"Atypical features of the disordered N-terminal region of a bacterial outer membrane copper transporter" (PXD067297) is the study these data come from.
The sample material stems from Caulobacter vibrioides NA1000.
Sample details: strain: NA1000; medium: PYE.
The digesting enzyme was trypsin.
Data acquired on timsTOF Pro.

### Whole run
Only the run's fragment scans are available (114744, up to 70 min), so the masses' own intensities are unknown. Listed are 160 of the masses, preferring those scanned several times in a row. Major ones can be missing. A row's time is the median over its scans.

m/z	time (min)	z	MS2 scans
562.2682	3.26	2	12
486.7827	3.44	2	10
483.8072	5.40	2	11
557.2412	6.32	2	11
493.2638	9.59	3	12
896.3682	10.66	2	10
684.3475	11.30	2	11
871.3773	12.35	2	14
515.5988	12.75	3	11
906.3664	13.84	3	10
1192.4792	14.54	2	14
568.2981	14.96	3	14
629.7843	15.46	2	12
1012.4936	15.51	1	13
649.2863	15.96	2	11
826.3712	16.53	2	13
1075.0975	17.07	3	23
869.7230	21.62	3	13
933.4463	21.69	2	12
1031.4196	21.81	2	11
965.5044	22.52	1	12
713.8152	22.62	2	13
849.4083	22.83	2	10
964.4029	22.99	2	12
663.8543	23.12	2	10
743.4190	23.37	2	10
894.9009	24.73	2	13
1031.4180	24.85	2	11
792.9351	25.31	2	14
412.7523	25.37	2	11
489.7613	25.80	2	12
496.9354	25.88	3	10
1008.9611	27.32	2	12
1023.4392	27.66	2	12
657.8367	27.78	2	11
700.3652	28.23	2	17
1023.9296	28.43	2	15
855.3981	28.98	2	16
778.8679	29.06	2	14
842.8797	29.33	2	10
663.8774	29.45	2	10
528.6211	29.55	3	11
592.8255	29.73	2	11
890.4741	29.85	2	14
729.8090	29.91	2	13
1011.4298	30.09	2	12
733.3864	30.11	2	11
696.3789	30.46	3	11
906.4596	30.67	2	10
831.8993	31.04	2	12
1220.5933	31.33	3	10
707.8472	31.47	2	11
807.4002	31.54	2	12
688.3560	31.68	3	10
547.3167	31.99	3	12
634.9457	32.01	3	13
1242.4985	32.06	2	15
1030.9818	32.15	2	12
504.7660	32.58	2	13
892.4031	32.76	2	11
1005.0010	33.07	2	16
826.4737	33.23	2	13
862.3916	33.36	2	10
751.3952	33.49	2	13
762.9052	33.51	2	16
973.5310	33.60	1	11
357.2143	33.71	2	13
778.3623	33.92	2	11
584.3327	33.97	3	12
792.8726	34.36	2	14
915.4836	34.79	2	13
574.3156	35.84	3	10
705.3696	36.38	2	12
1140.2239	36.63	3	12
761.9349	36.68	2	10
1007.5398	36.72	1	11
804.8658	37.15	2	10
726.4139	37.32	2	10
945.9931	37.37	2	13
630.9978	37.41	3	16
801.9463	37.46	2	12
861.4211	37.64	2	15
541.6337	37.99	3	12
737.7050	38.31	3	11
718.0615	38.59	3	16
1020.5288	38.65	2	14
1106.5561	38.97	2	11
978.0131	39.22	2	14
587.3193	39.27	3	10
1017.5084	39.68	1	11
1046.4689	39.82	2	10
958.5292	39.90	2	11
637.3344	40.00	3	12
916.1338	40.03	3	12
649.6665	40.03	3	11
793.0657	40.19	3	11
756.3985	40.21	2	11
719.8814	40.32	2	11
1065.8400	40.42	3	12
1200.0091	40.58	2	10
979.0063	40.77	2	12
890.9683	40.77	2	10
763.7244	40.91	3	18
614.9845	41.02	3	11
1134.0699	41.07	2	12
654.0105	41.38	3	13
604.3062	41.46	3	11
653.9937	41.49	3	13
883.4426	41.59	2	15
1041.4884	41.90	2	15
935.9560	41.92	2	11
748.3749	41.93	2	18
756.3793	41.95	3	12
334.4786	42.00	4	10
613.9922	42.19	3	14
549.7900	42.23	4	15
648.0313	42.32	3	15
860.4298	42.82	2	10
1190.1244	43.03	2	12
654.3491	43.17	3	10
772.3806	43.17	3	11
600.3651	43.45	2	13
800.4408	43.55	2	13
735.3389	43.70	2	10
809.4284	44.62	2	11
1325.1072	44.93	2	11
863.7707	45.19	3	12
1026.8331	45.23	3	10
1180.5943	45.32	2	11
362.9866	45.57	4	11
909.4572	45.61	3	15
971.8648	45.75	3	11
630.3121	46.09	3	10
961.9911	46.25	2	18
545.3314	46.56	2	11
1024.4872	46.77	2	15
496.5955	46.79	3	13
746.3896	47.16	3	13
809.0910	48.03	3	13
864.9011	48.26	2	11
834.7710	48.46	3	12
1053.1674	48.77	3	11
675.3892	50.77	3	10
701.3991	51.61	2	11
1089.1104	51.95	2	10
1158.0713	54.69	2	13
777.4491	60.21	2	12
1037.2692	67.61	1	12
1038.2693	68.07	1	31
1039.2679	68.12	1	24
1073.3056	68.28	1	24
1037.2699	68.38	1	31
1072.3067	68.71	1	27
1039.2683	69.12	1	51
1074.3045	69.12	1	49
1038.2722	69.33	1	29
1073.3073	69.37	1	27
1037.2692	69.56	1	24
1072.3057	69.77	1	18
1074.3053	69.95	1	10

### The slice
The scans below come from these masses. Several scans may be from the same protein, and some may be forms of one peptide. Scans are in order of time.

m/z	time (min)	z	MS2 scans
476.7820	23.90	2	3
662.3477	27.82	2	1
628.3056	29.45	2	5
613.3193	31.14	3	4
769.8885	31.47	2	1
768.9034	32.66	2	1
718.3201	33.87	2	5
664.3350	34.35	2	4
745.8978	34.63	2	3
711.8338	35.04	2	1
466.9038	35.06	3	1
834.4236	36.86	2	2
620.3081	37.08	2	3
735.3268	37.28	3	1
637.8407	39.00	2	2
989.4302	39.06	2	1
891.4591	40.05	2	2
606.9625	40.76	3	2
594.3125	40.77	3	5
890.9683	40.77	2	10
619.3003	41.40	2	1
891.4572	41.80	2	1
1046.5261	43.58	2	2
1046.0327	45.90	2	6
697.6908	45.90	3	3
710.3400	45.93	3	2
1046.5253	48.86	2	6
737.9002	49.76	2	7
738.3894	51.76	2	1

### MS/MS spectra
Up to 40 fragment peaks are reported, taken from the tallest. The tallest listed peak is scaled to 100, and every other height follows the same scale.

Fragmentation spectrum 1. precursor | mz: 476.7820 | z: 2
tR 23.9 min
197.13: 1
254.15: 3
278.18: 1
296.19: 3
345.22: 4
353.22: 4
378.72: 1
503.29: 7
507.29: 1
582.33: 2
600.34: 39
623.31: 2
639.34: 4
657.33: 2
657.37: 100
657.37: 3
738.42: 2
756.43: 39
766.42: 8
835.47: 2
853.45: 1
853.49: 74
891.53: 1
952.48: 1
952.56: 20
Match: VPVGPGTLGR (confident, 99%)
Protein: ATP synthase subunit beta (atpD, Q9A2V9)
Identified fragments:
197.13 → b2
254.15 → int PVG
278.18 → b3-H2O
296.19 → b3
345.22 → y3
353.22 → b4
378.72 → y8++
503.29 → y5
507.29 → b6
582.33 → y6-H2O
600.34 → y6
657.37 → y7
738.42 → y8-H2O
756.43 → y8
835.47 → y9-H2O
853.49 → y9
952.56 → p

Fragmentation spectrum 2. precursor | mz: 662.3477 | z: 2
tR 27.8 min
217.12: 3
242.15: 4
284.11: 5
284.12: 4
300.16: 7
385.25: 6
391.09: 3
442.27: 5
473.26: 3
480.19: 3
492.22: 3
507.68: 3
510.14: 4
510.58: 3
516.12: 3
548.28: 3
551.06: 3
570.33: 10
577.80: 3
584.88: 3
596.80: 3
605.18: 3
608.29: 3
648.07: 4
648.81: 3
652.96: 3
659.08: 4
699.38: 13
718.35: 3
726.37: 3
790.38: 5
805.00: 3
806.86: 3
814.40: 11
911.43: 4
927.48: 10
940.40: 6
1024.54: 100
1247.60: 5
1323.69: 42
Match: IGEPIDEQGPIR (confident, 99%)
Protein: ATP synthase subunit beta (atpD, Q9A2V9)
Identified fragments:
284.12 → int GEP
300.16 → b3
385.25 → y3
442.27 → y4
570.33 → y5
596.80 → y11-H2O++
699.38 → y6
814.40 → y7
927.48 → y8
1024.54 → y9
1323.69 → p

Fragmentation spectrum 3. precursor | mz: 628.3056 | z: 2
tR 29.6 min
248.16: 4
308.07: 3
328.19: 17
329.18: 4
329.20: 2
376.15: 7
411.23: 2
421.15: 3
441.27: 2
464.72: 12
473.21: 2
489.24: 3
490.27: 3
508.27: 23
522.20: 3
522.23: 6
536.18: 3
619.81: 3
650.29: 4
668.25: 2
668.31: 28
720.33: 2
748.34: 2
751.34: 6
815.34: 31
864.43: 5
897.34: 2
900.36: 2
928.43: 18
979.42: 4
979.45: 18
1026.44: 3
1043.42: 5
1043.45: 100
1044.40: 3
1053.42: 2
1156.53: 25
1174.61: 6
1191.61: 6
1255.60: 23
Match: VIDLM(ox)C(cam)PYTK (confident, 99%)
Protein: ATP synthase subunit beta (atpD, Q9A2V9)
Identified fragments:
248.16 → y2
308.07 → int M(ox)C(cam)
328.19 → b3
376.15 → int DLM(ox)
411.23 → y3
421.15 → int C(cam)PY
441.27 → b4
464.72 → y7++
489.24 → int IDLM(ox)
490.27 → y4-H2O
508.27 → y4
522.20 → int C(cam)PYT
522.23 → y8++
536.18 → int DLM(ox)C(cam)
650.29 → y5-H2O
668.31 → y5
748.34 → b6
751.34 → y6-CH4SO
815.34 → y6
864.43 → y7-CH4SO
928.43 → y7
979.45 → y8-CH4SO
1043.45 → y8
1156.53 → y9
1255.60 → p

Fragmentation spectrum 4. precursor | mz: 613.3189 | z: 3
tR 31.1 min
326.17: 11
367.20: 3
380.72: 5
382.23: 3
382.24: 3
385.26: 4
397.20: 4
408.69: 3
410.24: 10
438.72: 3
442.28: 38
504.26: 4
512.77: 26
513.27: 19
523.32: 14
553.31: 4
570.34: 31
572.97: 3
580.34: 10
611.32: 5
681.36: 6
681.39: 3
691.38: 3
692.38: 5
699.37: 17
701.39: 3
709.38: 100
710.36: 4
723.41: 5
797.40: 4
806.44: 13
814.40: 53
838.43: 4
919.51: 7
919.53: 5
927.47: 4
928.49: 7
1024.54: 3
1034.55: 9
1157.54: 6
Match: (cam)-IMNVIGEPIDEQGPIR (unlikely, 30%)
Protein: ATP synthase subunit beta (atpD, Q9A2V9), if the peptide is right
Identified fragments:
326.17 → int PID
385.26 → y3
442.28 → y4
504.26 → y9-NH3++
512.77 → y9++
553.31 → y5-NH3
570.34 → y5
611.32 → b5-NH3
681.36 → y6-H2O
699.37 → y6
797.40 → b7-NH3
814.40 → b7
927.47 → y8
1024.54 → b9

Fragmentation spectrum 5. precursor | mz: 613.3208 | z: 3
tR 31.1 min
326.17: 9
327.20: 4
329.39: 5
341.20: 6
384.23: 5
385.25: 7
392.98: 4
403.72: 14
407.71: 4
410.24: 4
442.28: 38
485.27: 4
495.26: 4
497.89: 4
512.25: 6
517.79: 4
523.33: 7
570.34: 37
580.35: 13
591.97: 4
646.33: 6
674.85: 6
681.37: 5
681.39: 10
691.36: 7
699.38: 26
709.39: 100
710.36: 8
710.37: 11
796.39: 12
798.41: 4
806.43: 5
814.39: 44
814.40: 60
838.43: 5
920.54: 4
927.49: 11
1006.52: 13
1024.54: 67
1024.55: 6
Match: (cam)-IMNVIGEPIDEQGPIR (unlikely, 25%); alternatively IMNVIGE(cam)PIDEQGPIR (unlikely, 15%)
Localization is not certain.
Protein: ATP synthase subunit beta (atpD, Q9A2V9), if the peptide is right
Identified fragments, assuming the first:
326.17 → int PID
327.20 → int NVI
384.23 → int NVIG
385.25 → y3
407.71 → y7++
442.28 → y4
570.34 → y5
681.37 → y6-H2O
699.38 → y6
814.40 → b7
927.49 → y8
1024.54 → y9
1024.55 → b9

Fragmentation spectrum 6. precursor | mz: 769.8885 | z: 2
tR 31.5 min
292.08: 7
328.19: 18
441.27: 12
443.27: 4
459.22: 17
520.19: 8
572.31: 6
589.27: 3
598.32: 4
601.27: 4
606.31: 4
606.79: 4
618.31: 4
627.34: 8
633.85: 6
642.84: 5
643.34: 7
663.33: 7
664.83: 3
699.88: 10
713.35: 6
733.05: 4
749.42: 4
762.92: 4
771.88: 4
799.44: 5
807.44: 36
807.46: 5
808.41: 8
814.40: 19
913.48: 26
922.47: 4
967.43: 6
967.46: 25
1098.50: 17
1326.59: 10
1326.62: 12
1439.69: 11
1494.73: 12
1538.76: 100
Relative to scan 3, this peptide measures about 283.17 Da heavier. Recurring here: scan 3's b3 and b4. Shifted by that mass, divided by the ion's charge: scan 3's y6 to 1098.50 (y9 here), y7++ to 606.31 (y10++ here), y8 to 1326.62 (y11 here), y9 to 1439.69 (y12 here).
Match: VIDLMC(cam)PYTK(cam)GGK (likely, 65%); alternatively VIDLMC(cam)PYTKGGK(cam) (unlikely, 5%)
Localization is not certain.
Protein: ATP synthase subunit beta (atpD, Q9A2V9), if the peptide is right
Identified fragments, assuming the first:
328.19 → b3
441.27 → b4
520.19 → int DLMC(cam)
572.31 → b5
606.31 → y10++
807.44 → y7
967.46 → y8
1098.50 → y9
1326.62 → y11
1439.69 → y12

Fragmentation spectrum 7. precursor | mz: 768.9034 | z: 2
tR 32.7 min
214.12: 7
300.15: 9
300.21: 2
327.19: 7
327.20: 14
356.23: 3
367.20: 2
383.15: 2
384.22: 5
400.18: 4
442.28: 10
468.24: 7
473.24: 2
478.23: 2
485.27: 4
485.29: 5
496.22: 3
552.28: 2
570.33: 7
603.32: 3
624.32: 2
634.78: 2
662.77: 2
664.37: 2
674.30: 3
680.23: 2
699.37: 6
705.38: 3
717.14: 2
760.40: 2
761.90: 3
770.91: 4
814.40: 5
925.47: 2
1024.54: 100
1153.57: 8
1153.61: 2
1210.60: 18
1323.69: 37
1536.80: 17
Against scan 2, the neutral mass is about 213.11 Da heavier. The peaks in common include that scan's y4, y5, y6, y7 and y9.
Match: NVIGEPIDEQGPIR (confident, 99%)
Protein: ATP synthase subunit beta (atpD, Q9A2V9)
Identified fragments:
214.12 → b2
300.15 → int IGE
327.20 → b3
356.23 → a4
367.20 → b4-NH3
384.22 → b4
442.28 → y4
570.33 → y5
699.37 → y6
760.40 → p-NH3++
814.40 → y7
1024.54 → y9
1153.57 → y10
1210.60 → y11
1323.69 → y12
1536.80 → p

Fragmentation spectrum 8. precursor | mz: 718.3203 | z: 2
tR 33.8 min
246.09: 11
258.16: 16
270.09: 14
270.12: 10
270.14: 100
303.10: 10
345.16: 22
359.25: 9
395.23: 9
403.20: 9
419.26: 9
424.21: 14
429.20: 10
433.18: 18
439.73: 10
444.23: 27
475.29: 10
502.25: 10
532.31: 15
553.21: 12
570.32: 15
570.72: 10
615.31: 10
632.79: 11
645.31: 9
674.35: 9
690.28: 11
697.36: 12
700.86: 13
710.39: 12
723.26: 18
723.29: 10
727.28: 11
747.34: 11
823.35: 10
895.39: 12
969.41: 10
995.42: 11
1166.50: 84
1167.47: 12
Match: C(cam)ALVYGQMNEPPG (possible, 45%)
Protein: ATP synthase subunit beta (atpD, Q9A2V9), if the peptide is right
Identified fragments:
270.14 → y3
345.16 → b3
444.23 → b4
1166.50 → b10

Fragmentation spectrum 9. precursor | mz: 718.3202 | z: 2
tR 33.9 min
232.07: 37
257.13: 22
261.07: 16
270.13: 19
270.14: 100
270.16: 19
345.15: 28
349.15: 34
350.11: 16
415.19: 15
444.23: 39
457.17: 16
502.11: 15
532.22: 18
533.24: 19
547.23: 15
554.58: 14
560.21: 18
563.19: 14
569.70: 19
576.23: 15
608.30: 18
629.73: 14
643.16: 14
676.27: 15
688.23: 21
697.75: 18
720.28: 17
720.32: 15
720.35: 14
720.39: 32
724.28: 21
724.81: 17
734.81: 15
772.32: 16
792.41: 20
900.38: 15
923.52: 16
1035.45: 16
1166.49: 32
Match: C(cam)ALVYGQMNEPPG (likely, 70%)
Protein: ATP synthase subunit beta (atpD, Q9A2V9), if the peptide is right
Identified fragments:
232.07 → b2
270.14 → y3
345.15 → b3
444.23 → b4
772.32 → y7
1166.49 → b10

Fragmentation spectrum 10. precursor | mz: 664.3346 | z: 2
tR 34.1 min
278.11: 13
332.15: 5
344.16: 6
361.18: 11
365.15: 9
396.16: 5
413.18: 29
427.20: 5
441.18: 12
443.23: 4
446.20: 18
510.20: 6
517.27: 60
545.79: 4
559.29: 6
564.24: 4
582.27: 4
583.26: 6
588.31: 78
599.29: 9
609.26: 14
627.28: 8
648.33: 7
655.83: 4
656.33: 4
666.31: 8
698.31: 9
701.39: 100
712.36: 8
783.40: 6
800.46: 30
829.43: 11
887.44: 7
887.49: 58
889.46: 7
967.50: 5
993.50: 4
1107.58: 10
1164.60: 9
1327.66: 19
Match: YGGYSVLAGVGER (confident, 99%)
Protein: ATP synthase subunit beta (atpD, Q9A2V9)
Identified fragments:
278.11 → b3
344.16 → y3-NH3
361.18 → y3
365.15 → int GGYS
413.18 → a4
441.18 → b4
443.23 → y4-NH3
510.20 → b5-H2O
517.27 → y5
545.79 → y11-NH3++
588.31 → y6
609.26 → b6-H2O
627.28 → b6
655.83 → p-NH3++
656.33 → p-NH3++ iso1
701.39 → y7
800.46 → y8
887.49 → y9
967.50 → b10
1107.58 → y11
1164.60 → y12

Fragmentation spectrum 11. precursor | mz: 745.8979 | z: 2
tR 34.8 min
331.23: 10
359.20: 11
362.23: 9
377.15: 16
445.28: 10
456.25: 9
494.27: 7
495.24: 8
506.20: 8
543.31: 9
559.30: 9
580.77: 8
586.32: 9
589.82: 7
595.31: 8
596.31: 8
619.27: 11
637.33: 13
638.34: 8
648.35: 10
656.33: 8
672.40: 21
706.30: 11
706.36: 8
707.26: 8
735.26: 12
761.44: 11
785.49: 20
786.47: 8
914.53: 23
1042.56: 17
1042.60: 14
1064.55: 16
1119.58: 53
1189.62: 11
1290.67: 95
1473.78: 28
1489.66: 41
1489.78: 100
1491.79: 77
Match: TVTM(ox)QELINNIAK (confident, 99%)
Protein: ATP synthase subunit beta (atpD, Q9A2V9)
Identified fragments:
331.23 → y3
377.15 → int TM(ox)Q
445.28 → y4
586.32 → y10-H2O++
595.31 → y10++
637.33 → y11-NH3++
672.40 → y6
706.30 → b6
785.49 → y7
914.53 → y8
1042.60 → y9
1189.62 → y10
1290.67 → y11

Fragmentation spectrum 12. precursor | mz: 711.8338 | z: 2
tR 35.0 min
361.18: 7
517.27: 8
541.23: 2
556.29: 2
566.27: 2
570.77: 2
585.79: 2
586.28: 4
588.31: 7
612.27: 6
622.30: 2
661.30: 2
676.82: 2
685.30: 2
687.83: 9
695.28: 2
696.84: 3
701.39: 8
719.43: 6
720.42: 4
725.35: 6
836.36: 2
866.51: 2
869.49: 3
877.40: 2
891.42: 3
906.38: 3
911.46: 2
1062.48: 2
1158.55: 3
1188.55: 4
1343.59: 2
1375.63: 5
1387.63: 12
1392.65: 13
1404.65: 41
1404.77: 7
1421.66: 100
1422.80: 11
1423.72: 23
Match: no reliable match

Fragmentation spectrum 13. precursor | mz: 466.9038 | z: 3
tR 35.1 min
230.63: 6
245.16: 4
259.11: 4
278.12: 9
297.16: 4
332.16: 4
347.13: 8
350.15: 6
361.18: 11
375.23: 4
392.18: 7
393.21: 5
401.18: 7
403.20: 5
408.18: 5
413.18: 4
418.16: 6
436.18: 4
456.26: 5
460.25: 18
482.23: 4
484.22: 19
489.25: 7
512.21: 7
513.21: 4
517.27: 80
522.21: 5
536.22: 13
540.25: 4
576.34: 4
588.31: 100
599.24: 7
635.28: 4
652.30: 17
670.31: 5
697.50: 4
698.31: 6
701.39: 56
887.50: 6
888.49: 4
Against scan 10, the neutral mass is about 71.03 Da heavier. Recurring here: scan 10's y3, y5, y6, y7 and y9. Shifted by that mass: scan 10's b4 to 512.21 (b5 here), b6 to 698.31 (b7 here).
Match: AYGGYSVLAGVGER (confident, 99%)
Protein: ATP synthase subunit beta (atpD, Q9A2V9)
Identified fragments:
230.63 → y4++
278.12 → int YGG
361.18 → y3
460.25 → y4
484.22 → a5
512.21 → b5
517.27 → y5
588.31 → y6
599.24 → b6
698.31 → b7
701.39 → y7
887.50 → y9

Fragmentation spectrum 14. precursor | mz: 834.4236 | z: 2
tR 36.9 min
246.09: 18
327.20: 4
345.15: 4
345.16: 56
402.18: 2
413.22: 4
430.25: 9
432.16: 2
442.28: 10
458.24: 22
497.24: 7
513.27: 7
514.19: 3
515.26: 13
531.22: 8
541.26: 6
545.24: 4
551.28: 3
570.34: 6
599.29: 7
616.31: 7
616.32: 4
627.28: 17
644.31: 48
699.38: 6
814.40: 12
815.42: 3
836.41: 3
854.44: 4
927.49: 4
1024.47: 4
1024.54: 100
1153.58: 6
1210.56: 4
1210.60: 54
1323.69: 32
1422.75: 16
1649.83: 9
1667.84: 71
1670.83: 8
Compared with scan 7, the neutral mass is about 131.04 Da heavier. Shared peaks include that scan's y4, y5, y6, y7, y9, y10, y11 and y12. Moved by the same mass: that scan's b2 to 345.16 (b3 here), b3 to 458.24 (b4 here), b4 to 515.26 (b5 here).
Match: MNVIGEPIDEQGPIR (confident, 99%)
Protein: ATP synthase subunit beta (atpD, Q9A2V9)
Identified fragments:
246.09 → b2
327.20 → int NVI
345.16 → b3
430.25 → a4
442.28 → y4
458.24 → b4
515.26 → b5
570.34 → y5
616.31 → a6
627.28 → b6-NH3
644.31 → b6
699.38 → y6
814.40 → y7
854.44 → b8
927.49 → y8
1024.54 → y9
1153.58 → y10
1210.60 → y11
1323.69 → y12
1422.75 → y13
1667.84 → p

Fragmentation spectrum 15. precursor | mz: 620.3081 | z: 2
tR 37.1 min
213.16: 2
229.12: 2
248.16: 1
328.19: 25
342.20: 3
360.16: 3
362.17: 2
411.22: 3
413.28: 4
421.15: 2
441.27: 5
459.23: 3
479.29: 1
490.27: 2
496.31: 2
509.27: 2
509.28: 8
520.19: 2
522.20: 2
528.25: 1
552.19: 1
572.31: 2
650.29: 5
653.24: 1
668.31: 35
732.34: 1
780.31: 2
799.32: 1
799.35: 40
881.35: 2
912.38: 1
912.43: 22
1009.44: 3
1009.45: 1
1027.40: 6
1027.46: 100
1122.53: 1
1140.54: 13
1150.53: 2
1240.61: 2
Against scan 3, this peptide measures about 16.00 Da lighter. Shared peaks include scan 3's b3, b4, y2, y3 and y5. Moved by the same mass: scan 3's b6 to 732.34, y6 to 799.35, y7 to 912.43, y8 to 1027.46, y9 to 1140.54.
Match: VIDLMC(cam)PYTK (confident, 99%)
Protein: ATP synthase subunit beta (atpD, Q9A2V9)
Identified fragments:
213.16 → b2
229.12 → int ID
248.16 → y2
328.19 → b3
342.20 → int IDL
360.16 → int DLM
362.17 → int PYT
411.22 → y3
413.28 → a4
421.15 → int C(cam)PY
441.27 → b4
490.27 → y4-H2O
520.19 → int DLMC(cam)
522.20 → int C(cam)PYT
552.19 → int MC(cam)PY
572.31 → b5
650.29 → y5-H2O
668.31 → y5
732.34 → b6
799.35 → y6
912.43 → y7
1009.45 → y8-H2O
1027.46 → y8
1122.53 → y9-H2O
1140.54 → y9

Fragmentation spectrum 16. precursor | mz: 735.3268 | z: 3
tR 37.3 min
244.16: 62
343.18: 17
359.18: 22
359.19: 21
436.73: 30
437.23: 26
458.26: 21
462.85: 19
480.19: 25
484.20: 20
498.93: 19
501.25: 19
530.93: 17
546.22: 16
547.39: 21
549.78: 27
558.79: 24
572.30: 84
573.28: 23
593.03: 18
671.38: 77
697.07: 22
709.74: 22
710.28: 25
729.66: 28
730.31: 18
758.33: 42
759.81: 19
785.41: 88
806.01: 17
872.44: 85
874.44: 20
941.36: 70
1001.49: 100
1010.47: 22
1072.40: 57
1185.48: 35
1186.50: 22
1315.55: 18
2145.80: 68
Match: EGN(deam)DLYHEMIESNVNVDPK (probable, 90%)
Protein: ATP synthase subunit beta (atpD, Q9A2V9)
Identified fragments:
244.16 → y2
359.19 → y3
436.73 → y8++
458.26 → y4
480.19 → b8++
501.25 → y9++
572.30 → y5
671.38 → y6
710.28 → b12++
729.66 → p-NH3+++
785.41 → y7
872.44 → y8
941.36 → b8-H2O
1001.49 → y9
1072.40 → b9-H2O
1185.48 → b10-H2O

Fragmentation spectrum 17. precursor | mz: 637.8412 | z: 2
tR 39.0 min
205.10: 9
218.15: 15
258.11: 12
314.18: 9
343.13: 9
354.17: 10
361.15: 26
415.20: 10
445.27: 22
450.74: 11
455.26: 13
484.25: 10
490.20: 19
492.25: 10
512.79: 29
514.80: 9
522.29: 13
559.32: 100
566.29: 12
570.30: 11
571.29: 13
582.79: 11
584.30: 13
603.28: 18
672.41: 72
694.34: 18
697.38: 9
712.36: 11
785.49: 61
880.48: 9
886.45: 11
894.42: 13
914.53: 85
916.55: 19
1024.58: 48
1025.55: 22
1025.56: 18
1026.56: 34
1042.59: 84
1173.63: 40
Relative to scan 11, this peptide measures about 216.11 Da lighter. Shared peaks include that scan's y4, y6, y7, y8 and y9. Shifted by that mass: that scan's b6 to 490.20 (b4 here).
Match: TMQELINNIAK (confident, 99%)
Protein: ATP synthase subunit beta (atpD, Q9A2V9)
Identified fragments:
218.15 → y2
361.15 → b3
445.27 → y4
455.26 → int LINN
490.20 → b4
512.79 → y9-H2O++
559.32 → y5
603.28 → b5
672.41 → y6
785.49 → y7
914.53 → y8
1024.58 → y9-H2O
1025.56 → y9-NH3
1042.59 → y9
1173.63 → y10

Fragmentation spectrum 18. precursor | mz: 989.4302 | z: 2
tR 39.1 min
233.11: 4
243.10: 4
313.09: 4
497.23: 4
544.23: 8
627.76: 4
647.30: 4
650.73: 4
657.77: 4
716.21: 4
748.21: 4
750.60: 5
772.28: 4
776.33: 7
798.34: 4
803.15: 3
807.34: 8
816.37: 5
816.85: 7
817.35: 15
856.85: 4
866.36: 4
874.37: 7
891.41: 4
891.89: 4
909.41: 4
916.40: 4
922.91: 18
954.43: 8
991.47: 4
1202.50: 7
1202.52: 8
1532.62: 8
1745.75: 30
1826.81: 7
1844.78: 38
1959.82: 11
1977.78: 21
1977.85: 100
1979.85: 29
Match: EGNDLYHEMIESNVNVD (possible, 60%)
Protein: ATP synthase subunit beta (atpD, Q9A2V9), if the peptide is right
Identified fragments:
233.11 → y2
647.30 → y6
657.77 → b11-NH3++
776.33 → y7
807.34 → b14-H2O++
816.37 → b14++
916.40 → y16-NH3++
922.91 → b16++
1202.52 → b10
1532.62 → b13
1745.75 → b15
1826.81 → b16-H2O
1844.78 → b16
1977.85 → p

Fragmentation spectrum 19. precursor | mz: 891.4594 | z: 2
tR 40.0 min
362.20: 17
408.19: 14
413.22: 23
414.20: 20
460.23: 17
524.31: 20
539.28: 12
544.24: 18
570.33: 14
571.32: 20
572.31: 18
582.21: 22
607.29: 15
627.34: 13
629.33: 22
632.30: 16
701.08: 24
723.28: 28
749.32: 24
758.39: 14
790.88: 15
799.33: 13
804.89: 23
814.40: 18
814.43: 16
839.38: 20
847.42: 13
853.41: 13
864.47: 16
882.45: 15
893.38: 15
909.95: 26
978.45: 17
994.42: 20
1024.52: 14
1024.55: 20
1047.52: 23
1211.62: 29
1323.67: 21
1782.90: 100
Relative to scan 14, the neutral mass is about 114.07 Da heavier. Shared peaks include scan 14's y5, y7, y9 and y12. Moved by the same mass: scan 14's b4 to 572.31 (b5 here), b5 to 629.33 (b6 here), b6 to 758.39 (b7 here).
Match: IMN(deam)VIGEPIDEQGPIR (likely, 65%)
Protein: ATP synthase subunit beta (atpD, Q9A2V9), if the peptide is right
Identified fragments:
570.33 → y5
572.31 → b5
629.33 → b6
758.39 → b7
814.40 → y7
882.45 → p-H2O++
1024.55 → y9
1323.67 → y12

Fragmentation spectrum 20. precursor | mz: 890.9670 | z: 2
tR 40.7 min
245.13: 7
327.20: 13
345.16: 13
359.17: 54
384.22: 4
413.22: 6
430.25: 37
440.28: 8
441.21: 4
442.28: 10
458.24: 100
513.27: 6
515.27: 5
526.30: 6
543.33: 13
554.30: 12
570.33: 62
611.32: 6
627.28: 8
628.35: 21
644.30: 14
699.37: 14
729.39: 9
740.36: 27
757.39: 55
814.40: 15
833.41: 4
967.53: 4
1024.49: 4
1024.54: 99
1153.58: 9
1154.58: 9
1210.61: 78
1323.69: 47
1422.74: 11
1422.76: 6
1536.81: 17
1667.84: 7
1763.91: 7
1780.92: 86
Relative to scan 14, this peptide measures about 113.09 Da heavier. The peaks in common include scan 14's y4, y6, y7, y9, y10, y11, y12 and y13. Shifted by that mass: that scan's b2 to 359.17 (b3 here), b3 to 458.24 (b4 here), b5 to 628.35 (b6 here), b6 to 757.39 (b7 here), b8 to 967.53 (b9 here).
Match: IMNVIGEPIDEQGPIR (confident, 99%)
Protein: ATP synthase subunit beta (atpD, Q9A2V9)
Identified fragments:
327.20 → int NVI
345.16 → int MNV
359.17 → b3
384.22 → int NVIG
430.25 → a4
442.28 → y4
458.24 → b4
554.30 → b5-NH3
611.32 → b6-NH3
628.35 → b6
699.37 → y6
729.39 → a7
740.36 → b7-NH3
757.39 → b7
814.40 → y7
967.53 → b9
1024.54 → y9
1153.58 → y10
1154.58 → y10 iso1
1210.61 → y11
1323.69 → y12
1422.76 → y13
1536.81 → y14
1667.84 → y15
1780.92 → p

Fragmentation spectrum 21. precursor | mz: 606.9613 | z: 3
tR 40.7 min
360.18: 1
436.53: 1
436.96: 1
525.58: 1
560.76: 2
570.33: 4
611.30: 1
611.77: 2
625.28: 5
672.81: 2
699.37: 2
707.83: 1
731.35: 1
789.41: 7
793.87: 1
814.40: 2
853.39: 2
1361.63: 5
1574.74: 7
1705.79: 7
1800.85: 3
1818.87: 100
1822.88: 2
Match: IMNVIGEPIDEQGPIR and a calcium ion in place of two protons (+37.947 Da), position not fixed by the fragments (possible, 40%)
Protein: ATP synthase subunit beta (atpD, Q9A2V9), if the peptide is right
Identified fragments:
570.33 → y5
672.81 → y12-NH3++
699.37 → y6
814.40 → y7
853.39 → y15++
1361.63 → y12
1574.74 → y14
1705.79 → y15
1818.87 → p

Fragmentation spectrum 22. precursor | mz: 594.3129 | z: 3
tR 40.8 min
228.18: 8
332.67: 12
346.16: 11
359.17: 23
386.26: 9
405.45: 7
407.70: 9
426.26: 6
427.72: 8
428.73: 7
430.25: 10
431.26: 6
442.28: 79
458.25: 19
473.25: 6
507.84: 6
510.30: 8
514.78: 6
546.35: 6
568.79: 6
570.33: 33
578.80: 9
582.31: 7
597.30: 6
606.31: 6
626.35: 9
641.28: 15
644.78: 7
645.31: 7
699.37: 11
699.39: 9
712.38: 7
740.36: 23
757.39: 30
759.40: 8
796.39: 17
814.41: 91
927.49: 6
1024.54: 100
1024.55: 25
The same neutral mass as scan 20, in a different charge state and at about the same time. The peaks in common include that scan's b3, b4, b7, y4, y6, y7 and y9.
Match: IMNVIGEPIDEQGPIR (confident, 99%)
Protein: ATP synthase subunit beta (atpD, Q9A2V9)
Identified fragments:
359.17 → b3
407.70 → y7++
430.25 → a4
442.28 → y4
458.25 → b4
568.79 → y10-NH3++
570.33 → y5
597.30 → y11-NH3++
699.39 → y6
740.36 → b7-NH3
757.39 → b7
796.39 → y7-H2O
814.41 → y7
927.49 → y8
1024.54 → y9

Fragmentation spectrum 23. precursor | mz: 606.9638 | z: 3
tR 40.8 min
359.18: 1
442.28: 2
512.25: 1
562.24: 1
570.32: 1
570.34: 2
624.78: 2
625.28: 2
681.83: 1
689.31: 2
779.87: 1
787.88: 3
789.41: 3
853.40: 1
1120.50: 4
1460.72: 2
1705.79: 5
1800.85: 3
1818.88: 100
Match: IMNVIGEPIDEQGPIR with a potassium ion in place of a proton (+37.956 Da) (unlocalised) (possible, 40%)
Protein: ATP synthase subunit beta (atpD, Q9A2V9), if the peptide is right
Identified fragments:
359.18 → b3
442.28 → y4
570.34 → y5
624.78 → y11++
625.28 → y11++ iso1
787.88 → y14++
853.40 → y15++
1120.50 → b10
1460.72 → y13
1705.79 → y15
1818.88 → p

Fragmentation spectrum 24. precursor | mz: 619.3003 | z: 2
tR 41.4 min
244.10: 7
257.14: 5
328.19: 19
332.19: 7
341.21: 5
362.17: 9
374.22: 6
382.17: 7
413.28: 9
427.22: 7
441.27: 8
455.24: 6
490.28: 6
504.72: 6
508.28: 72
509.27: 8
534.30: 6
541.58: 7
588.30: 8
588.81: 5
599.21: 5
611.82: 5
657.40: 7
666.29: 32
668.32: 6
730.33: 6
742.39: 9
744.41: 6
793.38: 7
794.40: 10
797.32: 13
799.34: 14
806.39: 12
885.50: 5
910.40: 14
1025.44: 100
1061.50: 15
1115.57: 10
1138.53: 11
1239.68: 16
Match: VIDLM(ox)C(cam)PYT(-h2o)K (unlikely, 35%)
Protein: ATP synthase subunit beta (atpD, Q9A2V9), if the peptide is right
Identified fragments:
328.19 → b3
413.28 → a4
441.27 → b4
588.30 → b5
730.33 → b6-H2O
797.32 → y6
910.40 → y7
1025.44 → y8
1138.53 → y9

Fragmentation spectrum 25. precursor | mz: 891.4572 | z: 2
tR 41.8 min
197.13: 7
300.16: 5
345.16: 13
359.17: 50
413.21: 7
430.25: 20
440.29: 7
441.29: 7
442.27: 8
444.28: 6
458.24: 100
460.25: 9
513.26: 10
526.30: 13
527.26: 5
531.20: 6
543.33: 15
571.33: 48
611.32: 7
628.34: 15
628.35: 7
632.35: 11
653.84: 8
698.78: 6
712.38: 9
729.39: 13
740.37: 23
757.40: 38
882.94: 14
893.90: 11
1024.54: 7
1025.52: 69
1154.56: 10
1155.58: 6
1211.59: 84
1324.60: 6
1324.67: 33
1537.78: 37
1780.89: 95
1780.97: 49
Compared with scan 20, the neutral mass is about 0.98 Da heavier. The peaks in common include scan 20's b3, b4, b6, b7 and y4. Shifted by that mass: scan 20's y9 to 1025.52, y10 to 1154.56, y12 to 1324.67, y14 to 1537.78.
Match: IMNVIGEPIDEQ(deam)GPIR (probable, 95%)
Protein: ATP synthase subunit beta (atpD, Q9A2V9)
Identified fragments:
300.16 → int IGE
345.16 → int MNV
359.17 → b3
430.25 → a4
442.27 → y4
458.24 → b4
513.26 → y9++
543.33 → a5
571.33 → b5
611.32 → b6-NH3
628.35 → b6
653.84 → y12-H2O++
712.38 → y13++
729.39 → a7
740.37 → b7-NH3
757.40 → b7
882.94 → p-NH3++
1025.52 → y9
1154.56 → y10
1211.59 → b11
1324.67 → y12
1537.78 → y14

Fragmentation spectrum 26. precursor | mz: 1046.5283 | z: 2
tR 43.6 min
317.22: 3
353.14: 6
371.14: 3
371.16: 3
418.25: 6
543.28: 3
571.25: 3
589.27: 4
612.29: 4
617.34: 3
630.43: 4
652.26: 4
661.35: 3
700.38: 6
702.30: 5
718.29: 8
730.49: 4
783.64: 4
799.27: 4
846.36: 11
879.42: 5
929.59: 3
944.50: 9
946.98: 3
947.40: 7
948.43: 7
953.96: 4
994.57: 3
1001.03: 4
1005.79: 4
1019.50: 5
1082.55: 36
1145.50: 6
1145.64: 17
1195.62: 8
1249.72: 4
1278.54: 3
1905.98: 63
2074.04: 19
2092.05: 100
Match: DAPSFAEQTN(deam)TAEVLVTGIK (possible, 60%)
Protein: ATP synthase subunit beta (atpD, Q9A2V9), if the peptide is right
Identified fragments:
317.22 → y3
353.14 → b4-H2O
371.16 → b4
571.25 → b6-H2O
589.27 → b6
630.43 → y6
718.29 → b7
846.36 → b8
944.50 → y18-H2O++
947.40 → b9
1145.64 → y11
1905.98 → y18
2092.05 → p

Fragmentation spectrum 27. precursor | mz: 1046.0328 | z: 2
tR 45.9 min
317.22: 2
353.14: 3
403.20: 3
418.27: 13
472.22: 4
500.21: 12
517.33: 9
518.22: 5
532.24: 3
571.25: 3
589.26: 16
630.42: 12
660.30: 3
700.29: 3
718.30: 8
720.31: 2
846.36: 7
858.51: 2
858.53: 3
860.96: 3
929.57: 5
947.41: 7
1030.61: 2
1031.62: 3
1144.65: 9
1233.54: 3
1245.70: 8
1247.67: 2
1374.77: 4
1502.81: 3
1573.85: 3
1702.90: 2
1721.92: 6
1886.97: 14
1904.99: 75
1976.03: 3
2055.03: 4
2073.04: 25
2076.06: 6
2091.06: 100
Match: DAPSFAEQTNTAEVLVTGIK (confident, 99%)
Protein: ATP synthase subunit beta (atpD, Q9A2V9)
Identified fragments:
317.22 → y3
353.14 → b4-H2O
403.20 → int APSF
418.27 → y4
500.21 → b5-H2O
517.33 → y5
518.22 → b5
532.24 → int PSFAE
571.25 → b6-H2O
589.26 → b6
630.42 → y6
660.30 → int PSFAEQ
700.29 → b7-H2O
718.30 → b7
846.36 → b8
858.53 → y8
860.96 → y16++
929.57 → y9
947.41 → b9
1030.61 → y10
1144.65 → y11
1233.54 → b12
1245.70 → y12
1502.81 → y14
1573.85 → y15
1702.90 → y16-H2O
1886.97 → y18-H2O
1904.99 → y18
1976.03 → y19
2091.06 → p

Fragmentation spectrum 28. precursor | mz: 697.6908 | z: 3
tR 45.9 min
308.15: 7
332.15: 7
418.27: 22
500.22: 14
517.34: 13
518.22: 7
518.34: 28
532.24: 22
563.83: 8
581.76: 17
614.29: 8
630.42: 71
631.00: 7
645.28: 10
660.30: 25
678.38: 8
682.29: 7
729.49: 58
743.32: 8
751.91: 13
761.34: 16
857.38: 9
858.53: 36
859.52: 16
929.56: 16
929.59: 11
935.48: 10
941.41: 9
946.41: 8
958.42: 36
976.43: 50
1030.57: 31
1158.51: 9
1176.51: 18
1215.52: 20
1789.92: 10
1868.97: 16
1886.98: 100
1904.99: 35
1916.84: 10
The same neutral mass as scan 27, at another charge and at about the same time. Recurring here: that scan's b5, y4, y5, y6, y8, y9 and y18.
Match: DAPSFAEQTNTAEVLVTGIK (probable, 90%)
Protein: ATP synthase subunit beta (atpD, Q9A2V9)
Identified fragments:
418.27 → y4
500.22 → b5-H2O
517.34 → y5
518.22 → b5
532.24 → int PSFAE
563.83 → y11-H2O++
630.42 → y6
660.30 → int PSFAEQ
678.38 → y13-H2O++
729.49 → y7
751.91 → y14++
858.53 → y8
929.56 → y9
1215.52 → b12-H2O
1789.92 → y17-H2O
1886.98 → y18-H2O
1904.99 → y18

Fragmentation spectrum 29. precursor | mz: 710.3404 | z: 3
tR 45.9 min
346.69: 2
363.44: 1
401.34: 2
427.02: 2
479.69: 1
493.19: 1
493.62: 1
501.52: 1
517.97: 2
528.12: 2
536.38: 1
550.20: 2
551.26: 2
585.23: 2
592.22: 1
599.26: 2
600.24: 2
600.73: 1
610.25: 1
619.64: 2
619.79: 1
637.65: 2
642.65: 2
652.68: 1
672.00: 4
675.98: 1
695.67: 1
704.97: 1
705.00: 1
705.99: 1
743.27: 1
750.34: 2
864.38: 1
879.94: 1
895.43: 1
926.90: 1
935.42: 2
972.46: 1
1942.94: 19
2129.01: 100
Match: DAPSFAEQTNTAEVLVTGIK with a calcium ion in place of two protons (+37.947 Da) (unlocalised) (possible, 40%)
Protein: ATP synthase subunit beta (atpD, Q9A2V9), if the peptide is right
Identified fragments:
879.94 → y16++
1942.94 → y18
2129.01 → p

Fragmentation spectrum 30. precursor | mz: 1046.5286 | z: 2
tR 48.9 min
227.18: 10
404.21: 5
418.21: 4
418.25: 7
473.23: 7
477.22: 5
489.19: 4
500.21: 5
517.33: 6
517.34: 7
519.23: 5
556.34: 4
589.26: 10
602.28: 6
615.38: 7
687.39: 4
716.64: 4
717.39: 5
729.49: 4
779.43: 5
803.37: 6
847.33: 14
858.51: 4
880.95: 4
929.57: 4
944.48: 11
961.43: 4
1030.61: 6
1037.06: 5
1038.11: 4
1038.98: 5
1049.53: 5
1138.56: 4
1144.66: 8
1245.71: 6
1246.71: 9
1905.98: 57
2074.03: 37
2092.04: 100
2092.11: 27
Match: DAPSFAEQTNTAEVLVTGIK as its M+1 isotope (possible, 50%); alternatively DAPSFAEQ(deam)TNTAEVLVTGIK (unlikely, 35%)
Either deamidation, or the instrument picked a heavier isotope.
Protein: ATP synthase subunit beta (atpD, Q9A2V9)
Identified fragments, assuming the first:
500.21 → b5-H2O
517.34 → y5
589.26 → b6
687.39 → y13++
729.49 → y7
929.57 → y9
944.48 → y18-NH3++
1030.61 → y10
1144.66 → y11
1245.71 → y12
1246.71 → y12 iso1

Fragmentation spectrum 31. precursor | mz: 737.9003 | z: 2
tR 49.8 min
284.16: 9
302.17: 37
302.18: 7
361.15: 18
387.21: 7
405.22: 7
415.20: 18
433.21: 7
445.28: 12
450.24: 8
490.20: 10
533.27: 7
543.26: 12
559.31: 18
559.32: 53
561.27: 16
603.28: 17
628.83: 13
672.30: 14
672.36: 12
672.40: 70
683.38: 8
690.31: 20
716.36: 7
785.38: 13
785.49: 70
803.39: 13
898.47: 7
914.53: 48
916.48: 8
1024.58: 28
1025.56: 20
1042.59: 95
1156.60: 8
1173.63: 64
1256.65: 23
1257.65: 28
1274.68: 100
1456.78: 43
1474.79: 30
Relative to scan 11, this peptide measures about 16.00 Da lighter. Recurring here: scan 11's y4, y6, y7, y8 and y9. Shifted by that mass: that scan's b6 to 690.31, y10 to 1173.63, y11 to 1274.68.
Match: TVTMQELINNIAK (confident, 99%)
Protein: ATP synthase subunit beta (atpD, Q9A2V9)
Identified fragments:
284.16 → b3-H2O
302.17 → b3
361.15 → int TMQ
405.22 → a4
415.20 → b4-H2O
433.21 → b4
445.28 → y4
490.20 → int TMQE
533.27 → a5
543.26 → b5-H2O
559.32 → y5
561.27 → b5
628.83 → y11-H2O++
672.30 → b6-H2O
672.40 → y6
690.31 → b6
785.38 → b7-H2O
785.49 → y7
803.39 → b7
898.47 → b8-H2O
914.53 → y8
916.48 → b8
1024.58 → y9-H2O
1025.56 → y9-NH3
1042.59 → y9
1156.60 → y10-NH3
1173.63 → y10
1257.65 → b11
1274.68 → y11
1474.79 → p

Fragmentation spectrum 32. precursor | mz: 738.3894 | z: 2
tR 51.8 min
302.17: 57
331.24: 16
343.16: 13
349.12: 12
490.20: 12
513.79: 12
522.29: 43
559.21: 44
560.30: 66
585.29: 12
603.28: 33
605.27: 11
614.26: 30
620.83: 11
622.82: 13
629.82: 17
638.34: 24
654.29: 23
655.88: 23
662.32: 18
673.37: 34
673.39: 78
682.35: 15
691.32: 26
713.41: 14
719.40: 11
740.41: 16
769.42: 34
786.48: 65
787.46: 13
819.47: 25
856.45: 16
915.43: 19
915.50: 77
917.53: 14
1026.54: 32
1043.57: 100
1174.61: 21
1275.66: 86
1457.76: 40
Relative to scan 31, this peptide measures about 0.98 Da heavier. Shared peaks include scan 31's b3. Shifted by that mass: that scan's y5 to 560.30, y6 to 673.39, y7 to 786.48, y8 to 915.50, y9 to 1043.57.
Match: TVTMQELINN(deam)IAK (likely, 65%); alternatively TVTMQELIN(deam)NIAK (unlikely, 30%)
Localization is not certain.
Protein: ATP synthase subunit beta (atpD, Q9A2V9)
Identified fragments, assuming the first:
302.17 → b3
331.24 → y3
343.16 → int INN(deam)
490.20 → int TMQE
513.79 → y9-NH3++
522.29 → y9++
560.30 → y5
629.82 → y11-NH3++
638.34 → y11++
673.39 → y6
786.48 → y7
915.50 → y8
1026.54 → y9-NH3
1043.57 → y9
1174.61 → y10
1275.66 → y11

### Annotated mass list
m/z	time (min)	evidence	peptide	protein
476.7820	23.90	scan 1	VPVGPGTLGR	atpD
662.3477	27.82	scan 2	IGEPIDEQGPIR	atpD
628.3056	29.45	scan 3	VIDLM(ox)C(cam)PYTK	atpD
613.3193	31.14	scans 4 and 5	(cam)-IMNVIGEPIDEQGPIR (only a guess)	atpD, if the peptide is right
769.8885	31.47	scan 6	VIDLMC(cam)PYTK(cam)GGK (uncertain)	atpD, if the peptide is right
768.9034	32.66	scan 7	NVIGEPIDEQGPIR	atpD
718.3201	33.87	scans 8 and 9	C(cam)ALVYGQMNEPPG (uncertain)	atpD, if the peptide is right
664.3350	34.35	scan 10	YGGYSVLAGVGER	atpD
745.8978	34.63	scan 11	TVTM(ox)QELINNIAK	atpD
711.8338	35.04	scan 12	unknown	-
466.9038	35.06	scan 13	AYGGYSVLAGVGER	atpD
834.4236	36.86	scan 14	MNVIGEPIDEQGPIR	atpD
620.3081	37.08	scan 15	VIDLMC(cam)PYTK	atpD
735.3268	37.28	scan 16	EGN(deam)DLYHEMIESNVNVDPK	atpD
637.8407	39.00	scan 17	TMQELINNIAK	atpD
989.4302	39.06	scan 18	EGNDLYHEMIESNVNVD (uncertain)	atpD, if the peptide is right
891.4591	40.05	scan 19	IMN(deam)VIGEPIDEQGPIR (uncertain)	atpD, if the peptide is right
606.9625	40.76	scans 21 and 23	IMNVIGEPIDEQGPIR + a potassium ion in place of a proton (+37.956 Da) (site open) (only a guess)	atpD, if the peptide is right
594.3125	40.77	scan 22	IMNVIGEPIDEQGPIR	atpD
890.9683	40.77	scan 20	IMNVIGEPIDEQGPIR	atpD
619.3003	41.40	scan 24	VIDLM(ox)C(cam)PYT(-h2o)K (only a guess)	atpD, if the peptide is right
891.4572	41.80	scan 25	IMNVIGEPIDEQ(deam)GPIR	atpD
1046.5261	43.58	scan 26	DAPSFAEQTN(deam)TAEVLVTGIK (uncertain)	atpD, if the peptide is right
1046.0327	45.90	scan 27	DAPSFAEQTNTAEVLVTGIK	atpD
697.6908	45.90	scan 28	DAPSFAEQTNTAEVLVTGIK	atpD
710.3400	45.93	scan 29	DAPSFAEQTNTAEVLVTGIK + a calcium ion in place of two protons (+37.947 Da) (site open) (only a guess)	atpD, if the peptide is right
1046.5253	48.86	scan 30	DAPSFAEQTNTAEVLVTGIK as its M+1 isotope (uncertain)	atpD
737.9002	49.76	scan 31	TVTMQELINNIAK	atpD
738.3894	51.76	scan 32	TVTMQELINN(deam)IAK (site uncertain)	atpD

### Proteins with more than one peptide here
- Scans 1, 2, 3, 7, 10, 11, 13, 14, 15, 16, 17, 20, 22, 25, 27, 28, 30, 31 and 32: 12 peptides of ATP synthase subunit beta (atpD, Q9A2V9). These scans cover residues 140-165, 175-204, 219-245 and 248-266 of its 539 residues. Scans 4, 5, 6, 8, 9, 18, 19, 21, 23, 24, 26 and 29 may belong here too.